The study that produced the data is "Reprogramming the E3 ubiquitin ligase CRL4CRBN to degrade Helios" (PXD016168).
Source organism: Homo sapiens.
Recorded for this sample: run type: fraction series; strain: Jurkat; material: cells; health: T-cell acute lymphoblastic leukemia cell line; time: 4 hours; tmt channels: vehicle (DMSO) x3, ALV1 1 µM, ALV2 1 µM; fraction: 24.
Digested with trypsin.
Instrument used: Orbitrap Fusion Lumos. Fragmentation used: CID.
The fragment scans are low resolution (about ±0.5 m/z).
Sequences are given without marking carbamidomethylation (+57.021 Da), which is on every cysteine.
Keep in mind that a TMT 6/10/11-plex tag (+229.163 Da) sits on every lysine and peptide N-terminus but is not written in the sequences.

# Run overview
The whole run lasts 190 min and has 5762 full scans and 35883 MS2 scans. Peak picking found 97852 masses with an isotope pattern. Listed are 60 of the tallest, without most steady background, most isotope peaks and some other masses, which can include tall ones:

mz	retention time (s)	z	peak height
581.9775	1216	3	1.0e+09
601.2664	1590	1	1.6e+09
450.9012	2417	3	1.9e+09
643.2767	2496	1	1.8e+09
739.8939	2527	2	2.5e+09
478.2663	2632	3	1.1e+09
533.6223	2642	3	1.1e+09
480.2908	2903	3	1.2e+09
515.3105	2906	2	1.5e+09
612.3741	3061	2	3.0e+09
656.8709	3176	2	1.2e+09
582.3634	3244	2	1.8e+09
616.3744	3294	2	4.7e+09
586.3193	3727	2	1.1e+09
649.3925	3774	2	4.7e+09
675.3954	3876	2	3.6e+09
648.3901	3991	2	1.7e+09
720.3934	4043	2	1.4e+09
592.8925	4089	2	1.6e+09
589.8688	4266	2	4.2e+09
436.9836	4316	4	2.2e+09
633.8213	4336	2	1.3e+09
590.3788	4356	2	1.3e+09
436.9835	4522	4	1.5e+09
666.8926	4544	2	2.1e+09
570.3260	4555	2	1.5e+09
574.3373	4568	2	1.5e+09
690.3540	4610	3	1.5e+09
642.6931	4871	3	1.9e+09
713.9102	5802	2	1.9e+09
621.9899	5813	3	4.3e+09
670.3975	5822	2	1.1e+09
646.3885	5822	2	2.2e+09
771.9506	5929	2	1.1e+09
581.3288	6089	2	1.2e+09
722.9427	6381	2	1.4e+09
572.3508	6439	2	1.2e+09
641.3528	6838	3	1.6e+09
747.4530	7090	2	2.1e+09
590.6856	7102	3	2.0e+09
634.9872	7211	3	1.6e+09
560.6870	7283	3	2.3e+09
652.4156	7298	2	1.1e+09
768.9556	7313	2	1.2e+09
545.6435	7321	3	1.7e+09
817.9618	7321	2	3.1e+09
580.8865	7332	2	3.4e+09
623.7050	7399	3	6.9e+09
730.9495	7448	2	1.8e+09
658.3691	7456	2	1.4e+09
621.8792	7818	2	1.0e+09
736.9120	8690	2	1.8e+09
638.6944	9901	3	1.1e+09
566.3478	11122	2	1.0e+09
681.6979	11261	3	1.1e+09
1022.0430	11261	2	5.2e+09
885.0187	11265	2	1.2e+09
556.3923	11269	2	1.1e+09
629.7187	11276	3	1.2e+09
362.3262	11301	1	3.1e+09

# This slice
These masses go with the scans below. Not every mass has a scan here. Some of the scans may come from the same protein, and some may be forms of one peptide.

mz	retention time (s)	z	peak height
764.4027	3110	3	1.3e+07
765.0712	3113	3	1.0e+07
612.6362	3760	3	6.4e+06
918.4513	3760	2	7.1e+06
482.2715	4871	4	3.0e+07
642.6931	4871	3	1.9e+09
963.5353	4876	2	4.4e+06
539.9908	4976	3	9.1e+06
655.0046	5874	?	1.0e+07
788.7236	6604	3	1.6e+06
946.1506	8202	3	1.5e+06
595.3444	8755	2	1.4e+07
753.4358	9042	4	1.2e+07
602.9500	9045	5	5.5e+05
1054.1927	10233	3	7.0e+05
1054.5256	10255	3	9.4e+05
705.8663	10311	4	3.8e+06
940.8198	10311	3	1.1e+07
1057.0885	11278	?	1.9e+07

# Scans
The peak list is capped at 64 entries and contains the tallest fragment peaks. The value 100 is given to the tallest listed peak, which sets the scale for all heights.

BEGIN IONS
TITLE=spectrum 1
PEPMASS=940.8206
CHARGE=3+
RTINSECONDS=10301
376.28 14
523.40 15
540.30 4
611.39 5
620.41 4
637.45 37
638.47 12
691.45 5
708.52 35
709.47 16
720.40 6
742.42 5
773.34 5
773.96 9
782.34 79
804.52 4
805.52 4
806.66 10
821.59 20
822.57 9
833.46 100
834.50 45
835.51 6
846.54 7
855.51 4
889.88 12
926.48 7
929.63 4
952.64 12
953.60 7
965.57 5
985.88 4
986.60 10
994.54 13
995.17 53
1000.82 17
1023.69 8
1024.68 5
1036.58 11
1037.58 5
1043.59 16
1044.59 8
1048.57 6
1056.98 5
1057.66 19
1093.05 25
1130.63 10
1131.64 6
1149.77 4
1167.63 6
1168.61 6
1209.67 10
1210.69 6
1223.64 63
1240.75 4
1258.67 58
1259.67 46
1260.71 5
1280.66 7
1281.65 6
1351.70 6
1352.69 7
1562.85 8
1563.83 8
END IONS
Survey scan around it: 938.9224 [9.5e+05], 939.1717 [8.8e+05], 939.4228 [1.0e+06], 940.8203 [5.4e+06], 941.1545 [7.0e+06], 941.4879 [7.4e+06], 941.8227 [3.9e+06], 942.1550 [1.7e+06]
ID: ECSNIPLSQPQQGEAMLANFK [firm, 99%]
Protein: Gigaxonin (GAN, Q9H2C0)
Fragment matches: 376.28 -> y1, 523.40 -> y2, 620.41 -> y3-NH3, 637.45 -> y3, 638.47 -> y3 iso1, 691.45 -> y4-NH3, 708.52 -> y4, 709.47 -> y4 iso1, 720.40 -> b4, 742.42 -> b11 2+, 782.34 -> y12 2+, 804.52 -> y5-NH3, 805.52 -> a5, 806.66 -> b12 2+, 821.59 -> y5, 822.57 -> y5 iso1, 833.46 -> b5, 834.50 -> b5 iso1, 889.88 -> y14 2+, 952.64 -> y6, 953.60 -> y6 iso1, 994.54 -> y16 2+, 1000.82 -> b16 2+, 1023.69 -> y7, 1024.68 -> y7 iso1, 1043.59 -> b7, 1044.59 -> b7 iso1, 1056.98 -> b17 2+, 1130.63 -> b8, 1131.64 -> b8 iso1, 1149.77 -> b19 2+, 1209.67 -> y9, 1210.69 -> y9 iso1, 1240.75 -> b9-H2O, 1258.67 -> b9, 1259.67 -> b9 iso1, 1562.85 -> y12, 1563.83 -> y12 iso1

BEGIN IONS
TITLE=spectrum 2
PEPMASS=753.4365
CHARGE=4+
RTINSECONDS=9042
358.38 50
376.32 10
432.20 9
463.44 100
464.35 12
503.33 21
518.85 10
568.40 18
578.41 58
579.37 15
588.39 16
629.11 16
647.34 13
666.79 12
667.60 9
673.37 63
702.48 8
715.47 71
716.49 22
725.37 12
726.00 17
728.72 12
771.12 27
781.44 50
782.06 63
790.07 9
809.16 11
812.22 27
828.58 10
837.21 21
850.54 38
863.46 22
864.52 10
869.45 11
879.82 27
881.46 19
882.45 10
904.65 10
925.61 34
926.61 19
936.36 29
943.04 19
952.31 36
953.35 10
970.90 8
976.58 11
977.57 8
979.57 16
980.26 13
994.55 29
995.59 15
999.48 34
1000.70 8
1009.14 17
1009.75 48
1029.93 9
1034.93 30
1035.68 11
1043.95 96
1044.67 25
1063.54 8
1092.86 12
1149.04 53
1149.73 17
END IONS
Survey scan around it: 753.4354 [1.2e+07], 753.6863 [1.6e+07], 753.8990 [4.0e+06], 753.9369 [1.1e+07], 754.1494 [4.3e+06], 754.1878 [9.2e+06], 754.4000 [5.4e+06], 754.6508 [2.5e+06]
ID: ASDGSFSLPLKPVISQPIHDSK [firm, 99%]
Protein: Nuclear factor NF-kappa-B p100 subunit (NFKB2, Q00653)
Fragment matches: 358.38 -> y1-H2O or y4 2+, 376.32 -> y1, 463.44 -> y2, 464.35 -> y2 iso1, 503.33 -> b3, 578.41 -> y3, 579.37 -> y3 iso1, 647.34 -> b5, 673.37 -> y14 3+, 715.47 -> y4, 716.49 -> y4 iso1, 781.44 -> b11 2+, 828.58 -> y5, 850.54 -> b20 3+, 863.46 -> b7-H2O, 864.52 -> b7-H2O iso1, 879.82 -> b13 2+, 881.46 -> b7, 882.45 -> b7 iso1, 925.61 -> y6, 926.61 -> y6 iso1, 936.36 -> b14 2+, 976.58 -> b8-H2O, 977.57 -> b8-H2O iso1, 979.57 -> b15 2+, 994.55 -> b8, 995.59 -> b8 iso1, 1009.14 -> y14 2+, 1043.95 -> b16 2+, 1149.04 -> b18 2+

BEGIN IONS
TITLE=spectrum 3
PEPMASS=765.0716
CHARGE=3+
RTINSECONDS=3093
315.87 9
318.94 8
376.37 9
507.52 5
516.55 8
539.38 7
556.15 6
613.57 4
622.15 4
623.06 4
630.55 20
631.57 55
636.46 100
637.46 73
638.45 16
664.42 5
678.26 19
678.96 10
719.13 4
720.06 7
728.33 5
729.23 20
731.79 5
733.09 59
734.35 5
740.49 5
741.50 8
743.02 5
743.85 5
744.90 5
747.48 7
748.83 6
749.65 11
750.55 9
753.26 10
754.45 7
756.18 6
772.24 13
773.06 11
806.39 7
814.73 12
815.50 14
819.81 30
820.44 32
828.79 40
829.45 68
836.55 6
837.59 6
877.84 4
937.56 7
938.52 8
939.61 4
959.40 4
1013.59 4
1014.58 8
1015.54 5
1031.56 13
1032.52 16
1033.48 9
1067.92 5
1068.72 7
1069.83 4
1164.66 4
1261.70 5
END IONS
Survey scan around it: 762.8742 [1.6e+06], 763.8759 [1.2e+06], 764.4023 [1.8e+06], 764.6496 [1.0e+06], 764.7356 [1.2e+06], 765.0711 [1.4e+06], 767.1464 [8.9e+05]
ID: REDQEGSPPETSLPYK as its M+2 isotope [firm, 98%]
Protein: Myb-related protein B (MYBL2, P10244)
Fragment matches: 315.87 -> b3 2+, 318.94 -> y3 2+, 376.37 -> y1, 539.38 -> y2, 630.55 -> b3, 636.46 -> y3, 678.26 -> b10 2+, 728.33 -> b11 2+, 740.49 -> b4-H2O, 741.50 -> b4-NH3, 749.65 -> y4, 772.24 -> b12 2+, 828.79 -> b13 2+, 836.55 -> y5, 937.56 -> y6, 1013.59 -> b7-H2O, 1014.58 -> b7-NH3, 1015.54 -> b7-NH3 iso1, 1031.56 -> b7

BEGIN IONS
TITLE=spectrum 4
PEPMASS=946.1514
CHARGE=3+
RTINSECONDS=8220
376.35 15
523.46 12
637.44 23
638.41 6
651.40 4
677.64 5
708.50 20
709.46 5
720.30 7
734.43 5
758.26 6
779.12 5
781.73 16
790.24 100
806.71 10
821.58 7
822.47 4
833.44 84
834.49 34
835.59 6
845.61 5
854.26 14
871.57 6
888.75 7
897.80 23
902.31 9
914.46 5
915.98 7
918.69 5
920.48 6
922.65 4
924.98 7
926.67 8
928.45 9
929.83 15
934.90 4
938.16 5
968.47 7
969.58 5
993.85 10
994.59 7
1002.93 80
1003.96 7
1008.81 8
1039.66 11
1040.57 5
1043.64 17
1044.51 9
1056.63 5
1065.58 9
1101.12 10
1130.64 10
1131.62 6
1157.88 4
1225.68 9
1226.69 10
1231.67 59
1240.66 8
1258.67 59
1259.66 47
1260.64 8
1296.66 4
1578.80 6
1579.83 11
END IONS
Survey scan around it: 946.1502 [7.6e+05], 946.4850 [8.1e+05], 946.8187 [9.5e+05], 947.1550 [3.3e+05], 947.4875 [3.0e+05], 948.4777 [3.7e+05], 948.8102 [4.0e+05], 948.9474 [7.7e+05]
Relative to scan 1, the neutral mass is about 15.99 Da heavier. Recurring here: scan 1's b8, b9, b12 2+, y1, y2, y3, y4 and y5. Shifted by that mass, divided by the ion's charge: that scan's b16 2+ to 1008.81, y6 to 968.47, y7 to 1039.66, y9 to 1225.68, y12 to 1578.80.
ID: ECSNIPLSQPQQGEAM[+15.9949]LANFK [firm, 99%]
Protein: Gigaxonin (GAN, Q9H2C0)
Fragment matches: 376.35 -> y1, 523.46 -> y2, 637.44 -> y3, 638.41 -> y3 iso1, 677.64 -> y10 2+, 708.50 -> y4, 709.46 -> y4 iso1, 720.30 -> b4, 790.24 -> y12 2+, 806.71 -> b12 2+, 821.58 -> y5, 822.47 -> y5 iso1, 833.44 -> b5, 834.49 -> b5 iso1, 854.26 -> y13 2+, 897.80 -> y14 2+, 968.47 -> y6, 969.58 -> y6 iso1, 1002.93 -> y16 2+, 1008.81 -> b16 2+, 1039.66 -> y7, 1040.57 -> y7 iso1, 1043.64 -> b7, 1044.51 -> b7 iso1, 1130.64 -> b8, 1131.62 -> b8 iso1, 1225.68 -> y9, 1240.66 -> b9-H2O, 1258.67 -> b9, 1259.66 -> b9 iso1, 1578.80 -> y12

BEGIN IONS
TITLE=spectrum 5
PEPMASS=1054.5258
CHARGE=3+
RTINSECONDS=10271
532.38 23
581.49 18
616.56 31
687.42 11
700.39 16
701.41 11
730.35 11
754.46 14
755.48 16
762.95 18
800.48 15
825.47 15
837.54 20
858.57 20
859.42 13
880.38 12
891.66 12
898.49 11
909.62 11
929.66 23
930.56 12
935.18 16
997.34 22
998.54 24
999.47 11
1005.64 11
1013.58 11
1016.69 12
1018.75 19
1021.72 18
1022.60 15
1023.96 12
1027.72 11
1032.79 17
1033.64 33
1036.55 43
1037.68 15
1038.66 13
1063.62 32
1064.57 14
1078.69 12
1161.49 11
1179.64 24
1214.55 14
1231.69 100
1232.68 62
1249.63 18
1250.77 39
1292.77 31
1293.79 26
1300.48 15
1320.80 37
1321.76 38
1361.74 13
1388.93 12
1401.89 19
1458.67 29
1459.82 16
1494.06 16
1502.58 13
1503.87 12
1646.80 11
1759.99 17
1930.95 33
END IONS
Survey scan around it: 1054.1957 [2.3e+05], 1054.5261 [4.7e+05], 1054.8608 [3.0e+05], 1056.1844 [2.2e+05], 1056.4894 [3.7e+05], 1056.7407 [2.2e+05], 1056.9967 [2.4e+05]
ID: EVGATIESYISYCGGLPAPEHSNNPLR as its M+1 isotope [firm, 99%]
Protein: Alpha-aminoadipic semialdehyde synthase, mitochondrial (AASS, Q9UDR5)
Fragment matches: 532.38 -> y9 2+, 616.56 -> y11 2+, 687.42 -> b5, 700.39 -> y6, 730.35 -> y14 2+, 800.48 -> b6, 837.54 -> y7, 880.38 -> b14 2+, 891.66 -> y16 2+, 929.66 -> b7, 930.56 -> b7 iso1, 935.18 -> y17 2+ or y26 3+, 998.54 -> b8-H2O, 999.47 -> b8-H2O iso1, 1016.69 -> b8, 1063.62 -> y9, 1064.57 -> y9 iso1, 1179.64 -> b9, 1231.69 -> y11, 1232.68 -> y11 iso1, 1292.77 -> b10, 1293.79 -> b10 iso1, 1361.74 -> b11-H2O, 1388.93 -> b24 2+, 1401.89 -> y13 or y26 2+, 1494.06 -> b26 2+, 1759.99 -> b14

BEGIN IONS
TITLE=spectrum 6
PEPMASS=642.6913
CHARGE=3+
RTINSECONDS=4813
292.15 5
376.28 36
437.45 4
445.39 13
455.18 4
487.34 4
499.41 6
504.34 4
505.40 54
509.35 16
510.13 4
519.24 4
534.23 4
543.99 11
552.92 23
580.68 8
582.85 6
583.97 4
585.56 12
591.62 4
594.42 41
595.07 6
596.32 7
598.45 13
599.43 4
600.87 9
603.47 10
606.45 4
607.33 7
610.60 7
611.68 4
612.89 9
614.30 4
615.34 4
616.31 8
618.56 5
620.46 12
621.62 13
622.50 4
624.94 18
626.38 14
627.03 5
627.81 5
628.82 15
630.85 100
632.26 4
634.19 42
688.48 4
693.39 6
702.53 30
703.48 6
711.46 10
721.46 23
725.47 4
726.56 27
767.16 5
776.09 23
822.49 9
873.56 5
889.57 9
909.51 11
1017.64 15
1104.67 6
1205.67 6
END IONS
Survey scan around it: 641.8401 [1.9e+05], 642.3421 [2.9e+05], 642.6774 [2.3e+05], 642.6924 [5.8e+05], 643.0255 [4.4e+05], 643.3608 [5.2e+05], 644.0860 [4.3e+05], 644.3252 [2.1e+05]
ID: VGLVQYQSTSEEK [firm, 99%]
Protein: BRD4-interacting chromatin-remodeling complex-associated protein-like (BICRAL, Q6AI39)
Fragment matches: 376.28 -> y1, 445.39 -> b6 2+, 487.34 -> y2-H2O, 499.41 -> b3, 505.40 -> y2, 509.35 -> b7 2+, 519.24 -> y7 2+, 543.99 -> b8-H2O 2+, 552.92 -> b8 2+, 594.42 -> b9-H2O 2+, 598.45 -> b4, 599.43 -> b4 iso1, 600.87 -> y8 2+, 603.47 -> b9 2+, 616.31 -> y3-H2O, 702.53 -> b11-H2O 2+, 711.46 -> b11 2+, 721.46 -> y4, 726.56 -> b5, 776.09 -> b12 2+, 822.49 -> y5, 889.57 -> b6, 909.51 -> y6, 1017.64 -> b7, 1104.67 -> b8, 1205.67 -> b9

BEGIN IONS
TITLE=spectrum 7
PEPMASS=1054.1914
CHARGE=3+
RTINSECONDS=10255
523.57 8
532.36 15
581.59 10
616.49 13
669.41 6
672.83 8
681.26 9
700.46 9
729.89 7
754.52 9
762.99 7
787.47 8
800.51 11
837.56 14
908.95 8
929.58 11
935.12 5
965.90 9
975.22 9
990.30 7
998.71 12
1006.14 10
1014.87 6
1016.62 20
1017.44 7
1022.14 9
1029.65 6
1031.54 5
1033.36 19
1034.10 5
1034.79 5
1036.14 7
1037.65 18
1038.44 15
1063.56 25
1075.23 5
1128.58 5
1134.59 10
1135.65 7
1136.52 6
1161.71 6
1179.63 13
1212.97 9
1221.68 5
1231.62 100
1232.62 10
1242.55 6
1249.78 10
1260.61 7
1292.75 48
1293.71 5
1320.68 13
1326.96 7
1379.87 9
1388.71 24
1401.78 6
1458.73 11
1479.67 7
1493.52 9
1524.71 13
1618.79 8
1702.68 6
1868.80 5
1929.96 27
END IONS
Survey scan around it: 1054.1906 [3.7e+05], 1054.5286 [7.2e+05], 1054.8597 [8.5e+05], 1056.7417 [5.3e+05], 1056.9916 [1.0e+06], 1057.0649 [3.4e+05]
ID: EVGATIESYISYCGGLPAPEHSNNPLR [firm, 99%]
Protein: Alpha-aminoadipic semialdehyde synthase, mitochondrial (AASS, Q9UDR5)
Fragment matches: 532.36 -> y9 2+, 616.49 -> y11 2+, 669.41 -> b5-H2O, 672.83 -> y12 2+, 700.46 -> y6, 729.89 -> y14 2+, 800.51 -> b6, 837.56 -> y7, 908.95 -> b15 2+, 929.58 -> b7, 965.90 -> b16 2+, 1016.62 -> b8, 1017.44 -> b8 iso1, 1063.56 -> y9, 1134.59 -> y10, 1135.65 -> y10 iso1, 1161.71 -> b9-H2O, 1179.63 -> b9, 1231.62 -> y11, 1232.62 -> y11 iso1, 1292.75 -> b10, 1293.71 -> b10 iso1, 1379.87 -> b24-H2O 2+ or b11, 1388.71 -> b24 2+, 1458.73 -> y14, 1618.79 -> y15, 1868.80 -> y17, 1929.96 -> b16

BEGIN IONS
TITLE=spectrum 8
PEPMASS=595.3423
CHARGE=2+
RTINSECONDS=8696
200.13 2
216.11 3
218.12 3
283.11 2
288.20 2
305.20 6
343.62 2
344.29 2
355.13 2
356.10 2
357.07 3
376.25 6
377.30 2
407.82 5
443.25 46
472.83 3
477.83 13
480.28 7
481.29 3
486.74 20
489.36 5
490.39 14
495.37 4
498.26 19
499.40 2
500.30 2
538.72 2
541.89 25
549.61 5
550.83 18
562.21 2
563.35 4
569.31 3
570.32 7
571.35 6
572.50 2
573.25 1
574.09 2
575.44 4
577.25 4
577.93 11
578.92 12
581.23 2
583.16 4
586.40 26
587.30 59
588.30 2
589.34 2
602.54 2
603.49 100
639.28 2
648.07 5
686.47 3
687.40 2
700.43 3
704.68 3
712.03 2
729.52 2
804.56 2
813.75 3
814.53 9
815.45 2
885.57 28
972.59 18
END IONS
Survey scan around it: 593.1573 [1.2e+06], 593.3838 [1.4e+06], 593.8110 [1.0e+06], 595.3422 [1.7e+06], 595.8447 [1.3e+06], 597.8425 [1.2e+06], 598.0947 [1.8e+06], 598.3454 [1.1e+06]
ID: FLIPNASQA [firm, 99%]
Protein: 14-3-3 protein zeta/delta (YWHAZ, P63104)
Fragment matches: 200.13 -> y2-H2O, 218.12 -> y2, 288.20 -> y3-NH3, 305.20 -> y3, 376.25 -> y4, 377.30 -> b1, 490.39 -> b2, 569.31 -> y6-H2O, 570.32 -> y6-NH3, 575.44 -> a3, 586.40 -> parent-H2O 2+, 587.30 -> y6, 588.30 -> y6 iso1, 603.49 -> b3, 814.53 -> b5, 815.45 -> b5 iso1, 885.57 -> b6, 972.59 -> b7

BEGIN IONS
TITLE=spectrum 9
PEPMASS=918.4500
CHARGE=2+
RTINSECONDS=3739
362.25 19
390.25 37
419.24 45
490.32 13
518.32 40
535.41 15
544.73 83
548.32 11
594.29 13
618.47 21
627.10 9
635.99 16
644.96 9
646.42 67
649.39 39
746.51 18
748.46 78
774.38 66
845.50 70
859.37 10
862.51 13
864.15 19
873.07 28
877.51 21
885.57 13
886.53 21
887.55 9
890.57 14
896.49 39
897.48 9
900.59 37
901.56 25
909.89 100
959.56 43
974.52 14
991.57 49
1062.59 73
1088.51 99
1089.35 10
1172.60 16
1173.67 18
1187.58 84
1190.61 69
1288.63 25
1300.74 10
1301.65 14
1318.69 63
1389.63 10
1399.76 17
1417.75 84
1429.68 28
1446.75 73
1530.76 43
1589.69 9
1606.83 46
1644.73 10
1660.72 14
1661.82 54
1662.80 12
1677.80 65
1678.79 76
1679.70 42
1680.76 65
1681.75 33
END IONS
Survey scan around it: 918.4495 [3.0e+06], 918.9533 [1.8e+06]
ID: CQQQANEVTEIMR [firm, 99%]
Protein: Vesicle-associated membrane protein 5 (VAMP5, O95183)
Fragment matches: 362.25 -> a1, 390.25 -> b1, 419.24 -> y3, 490.32 -> a2, 518.32 -> b2, 548.32 -> y4, 618.47 -> a3, 646.42 -> b3, 649.39 -> y5, 746.51 -> a4, 748.46 -> y6, 774.38 -> b4, 845.50 -> b5, 877.51 -> y7, 959.56 -> b6, 974.52 -> y8-NH3, 991.57 -> y8, 1062.59 -> y9, 1088.51 -> b7, 1089.35 -> b7 iso1, 1172.60 -> y10-H2O, 1173.67 -> y10-NH3, 1187.58 -> b8, 1190.61 -> y10, 1288.63 -> b9, 1300.74 -> y11-H2O, 1301.65 -> y11-NH3, 1318.69 -> y11, 1399.76 -> b10-H2O, 1417.75 -> b10, 1429.68 -> y12-NH3, 1446.75 -> y12, 1530.76 -> b11, 1644.73 -> b12-NH3, 1661.82 -> b12, 1662.80 -> b12 iso1

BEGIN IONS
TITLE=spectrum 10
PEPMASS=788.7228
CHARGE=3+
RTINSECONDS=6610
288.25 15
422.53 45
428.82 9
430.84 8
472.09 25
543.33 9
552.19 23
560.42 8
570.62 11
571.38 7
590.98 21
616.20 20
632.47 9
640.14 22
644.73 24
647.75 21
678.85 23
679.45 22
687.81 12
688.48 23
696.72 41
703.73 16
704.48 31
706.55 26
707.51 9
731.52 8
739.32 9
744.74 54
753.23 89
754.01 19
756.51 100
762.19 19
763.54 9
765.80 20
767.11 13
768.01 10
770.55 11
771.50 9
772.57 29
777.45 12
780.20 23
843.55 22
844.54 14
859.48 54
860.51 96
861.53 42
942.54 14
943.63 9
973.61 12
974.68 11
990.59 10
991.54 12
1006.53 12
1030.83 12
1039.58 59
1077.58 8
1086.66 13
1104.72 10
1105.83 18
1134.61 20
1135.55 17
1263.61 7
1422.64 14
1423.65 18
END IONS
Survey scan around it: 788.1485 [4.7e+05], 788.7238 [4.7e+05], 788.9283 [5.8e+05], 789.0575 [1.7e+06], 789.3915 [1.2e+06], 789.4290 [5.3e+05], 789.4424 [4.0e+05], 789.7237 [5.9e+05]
ID: LLSYHVCQGSMPTEEDLR [firm, 99%]
Protein: BRD4-interacting chromatin-remodeling complex-associated protein-like (BICRAL, Q6AI39)
Fragment matches: 288.25 -> y2, 422.53 -> b5 2+, 472.09 -> b6 2+, 543.33 -> b3, 552.19 -> b7 2+, 616.20 -> b8 2+, 644.73 -> b9 2+, 687.81 -> b10 2+, 706.55 -> b4, 707.51 -> b4 iso1, 753.23 -> b11 2+, 762.19 -> y6, 843.55 -> b5, 844.54 -> b5 iso1, 859.48 -> y7, 942.54 -> b6, 943.63 -> b6 iso1, 990.59 -> y8, 1077.58 -> y9, 1086.66 -> b17-H2O 2+, 1134.61 -> y10, 1135.55 -> y10 iso1, 1422.64 -> y12

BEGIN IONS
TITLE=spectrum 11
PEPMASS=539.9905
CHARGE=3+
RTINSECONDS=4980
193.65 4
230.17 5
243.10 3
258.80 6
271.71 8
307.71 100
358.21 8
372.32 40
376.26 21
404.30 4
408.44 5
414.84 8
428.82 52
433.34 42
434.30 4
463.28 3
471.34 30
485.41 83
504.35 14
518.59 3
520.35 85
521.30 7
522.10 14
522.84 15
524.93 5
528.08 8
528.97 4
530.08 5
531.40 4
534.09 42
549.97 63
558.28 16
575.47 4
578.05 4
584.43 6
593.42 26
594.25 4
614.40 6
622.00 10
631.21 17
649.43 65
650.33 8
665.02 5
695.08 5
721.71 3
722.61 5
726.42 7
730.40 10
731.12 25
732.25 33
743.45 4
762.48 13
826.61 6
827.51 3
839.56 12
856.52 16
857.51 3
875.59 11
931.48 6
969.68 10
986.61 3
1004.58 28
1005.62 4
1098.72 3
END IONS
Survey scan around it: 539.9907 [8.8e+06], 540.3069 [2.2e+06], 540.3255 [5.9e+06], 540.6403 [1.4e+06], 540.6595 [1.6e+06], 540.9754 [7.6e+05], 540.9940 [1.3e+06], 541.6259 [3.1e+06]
ID: RIDELIESGK [firm, 99%]
Protein: N-lysine methyltransferase KMT5A (KMT5A, Q9NQR1)
Fragment matches: 193.65 -> b1 2+, 307.71 -> b3 2+, 372.32 -> b4 2+, 376.26 -> y1, 428.82 -> b5 2+, 433.34 -> y2, 434.30 -> y2 iso1, 471.34 -> a2, 485.41 -> b6 2+, 520.35 -> y3, 521.30 -> y3 iso1, 534.09 -> parent-H2O 3+, 549.97 -> b7 2+, 593.42 -> b8 2+, 614.40 -> b3, 622.00 -> b9 2+, 649.43 -> y4, 650.33 -> y4 iso1, 726.42 -> b4-NH3, 743.45 -> b4, 762.48 -> y5, 856.52 -> b5, 875.59 -> y6, 969.68 -> b6, 986.61 -> y7-H2O, 1004.58 -> y7, 1005.62 -> y7 iso1, 1098.72 -> b7

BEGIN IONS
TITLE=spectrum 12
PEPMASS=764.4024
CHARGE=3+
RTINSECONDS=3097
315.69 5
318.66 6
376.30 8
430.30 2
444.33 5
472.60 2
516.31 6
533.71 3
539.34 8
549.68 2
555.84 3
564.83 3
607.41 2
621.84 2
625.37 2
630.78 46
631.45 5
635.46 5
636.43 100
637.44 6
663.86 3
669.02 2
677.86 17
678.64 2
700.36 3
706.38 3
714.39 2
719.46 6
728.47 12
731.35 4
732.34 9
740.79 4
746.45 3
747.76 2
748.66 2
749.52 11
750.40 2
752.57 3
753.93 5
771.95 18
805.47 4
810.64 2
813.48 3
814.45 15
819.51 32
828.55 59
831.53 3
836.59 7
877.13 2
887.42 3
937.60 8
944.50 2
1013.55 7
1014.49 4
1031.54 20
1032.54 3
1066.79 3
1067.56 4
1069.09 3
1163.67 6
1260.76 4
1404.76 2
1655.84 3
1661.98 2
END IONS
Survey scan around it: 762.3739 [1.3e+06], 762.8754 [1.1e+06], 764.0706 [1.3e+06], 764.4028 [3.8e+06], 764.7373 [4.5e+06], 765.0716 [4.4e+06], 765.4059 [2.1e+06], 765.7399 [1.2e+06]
ID: REDQEGSPPETSLPYK [firm, 99%]
Protein: Myb-related protein B (MYBL2, P10244)
Fragment matches: 315.69 -> b3 2+, 318.66 -> y3 2+, 376.30 -> y1, 444.33 -> b5 2+, 516.31 -> b7 2+, 539.34 -> y2, 555.84 -> b8-H2O 2+, 564.83 -> b8 2+, 630.78 -> y9 2+, 636.43 -> y3, 637.44 -> y3 iso1, 677.86 -> b10 2+, 719.46 -> b11-H2O 2+, 728.47 -> b11 2+, 732.34 -> y4-NH3, 749.52 -> y4, 750.40 -> y4 iso1, 771.95 -> b12 2+, 819.51 -> b13-H2O 2+ or y5-NH3, 828.55 -> b13 2+, 831.53 -> y13 2+, 836.59 -> y5, 877.13 -> b14 2+, 887.42 -> b5, 937.60 -> y6, 944.50 -> b6, 1013.55 -> b7-H2O, 1031.54 -> b7, 1032.54 -> b7 iso1, 1163.67 -> y8, 1260.76 -> y9, 1404.76 -> y11, 1655.84 -> b13, 1661.98 -> y13

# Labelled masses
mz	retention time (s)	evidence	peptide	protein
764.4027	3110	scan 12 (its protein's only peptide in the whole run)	REDQEGSPPETSLPYK	MYBL2 (rests on one peptide)
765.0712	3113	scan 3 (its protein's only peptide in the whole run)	REDQEGSPPETSLPYK as its M+2 isotope	MYBL2 (rests on one peptide)
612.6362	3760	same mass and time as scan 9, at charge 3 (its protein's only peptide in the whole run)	CQQQANEVTEIMR	VAMP5 (rests on one peptide)
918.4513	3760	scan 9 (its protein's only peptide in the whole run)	CQQQANEVTEIMR	VAMP5 (rests on one peptide)
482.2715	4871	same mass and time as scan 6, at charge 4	VGLVQYQSTSEEK	BICRAL
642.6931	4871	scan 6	VGLVQYQSTSEEK	BICRAL
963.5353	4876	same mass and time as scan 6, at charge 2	VGLVQYQSTSEEK	BICRAL
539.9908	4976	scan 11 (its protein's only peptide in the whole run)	RIDELIESGK	KMT5A (rests on one peptide)
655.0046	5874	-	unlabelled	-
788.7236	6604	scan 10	LLSYHVCQGSMPTEEDLR	BICRAL
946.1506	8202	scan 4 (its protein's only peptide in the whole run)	ECSNIPLSQPQQGEAM[+15.9949]LANFK	GAN (rests on one peptide)
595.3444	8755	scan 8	FLIPNASQA	YWHAZ
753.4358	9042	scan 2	ASDGSFSLPLKPVISQPIHDSK	NFKB2
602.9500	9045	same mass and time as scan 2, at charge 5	ASDGSFSLPLKPVISQPIHDSK	NFKB2
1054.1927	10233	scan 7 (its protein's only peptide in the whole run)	EVGATIESYISYCGGLPAPEHSNNPLR	AASS (rests on one peptide)
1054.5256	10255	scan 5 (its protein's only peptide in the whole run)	EVGATIESYISYCGGLPAPEHSNNPLR as its M+1 isotope	AASS (rests on one peptide)
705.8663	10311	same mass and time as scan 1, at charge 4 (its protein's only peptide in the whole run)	ECSNIPLSQPQQGEAMLANFK	GAN (rests on one peptide)
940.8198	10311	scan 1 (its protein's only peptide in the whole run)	ECSNIPLSQPQQGEAMLANFK	GAN (rests on one peptide)
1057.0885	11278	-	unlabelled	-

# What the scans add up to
- Scans 6 and 10: 2 peptides of BRD4-interacting chromatin-remodeling complex-associated protein-like (BICRAL, Q6AI39). These scans cover residues 733-750 and 909-921 of its 1079 residues.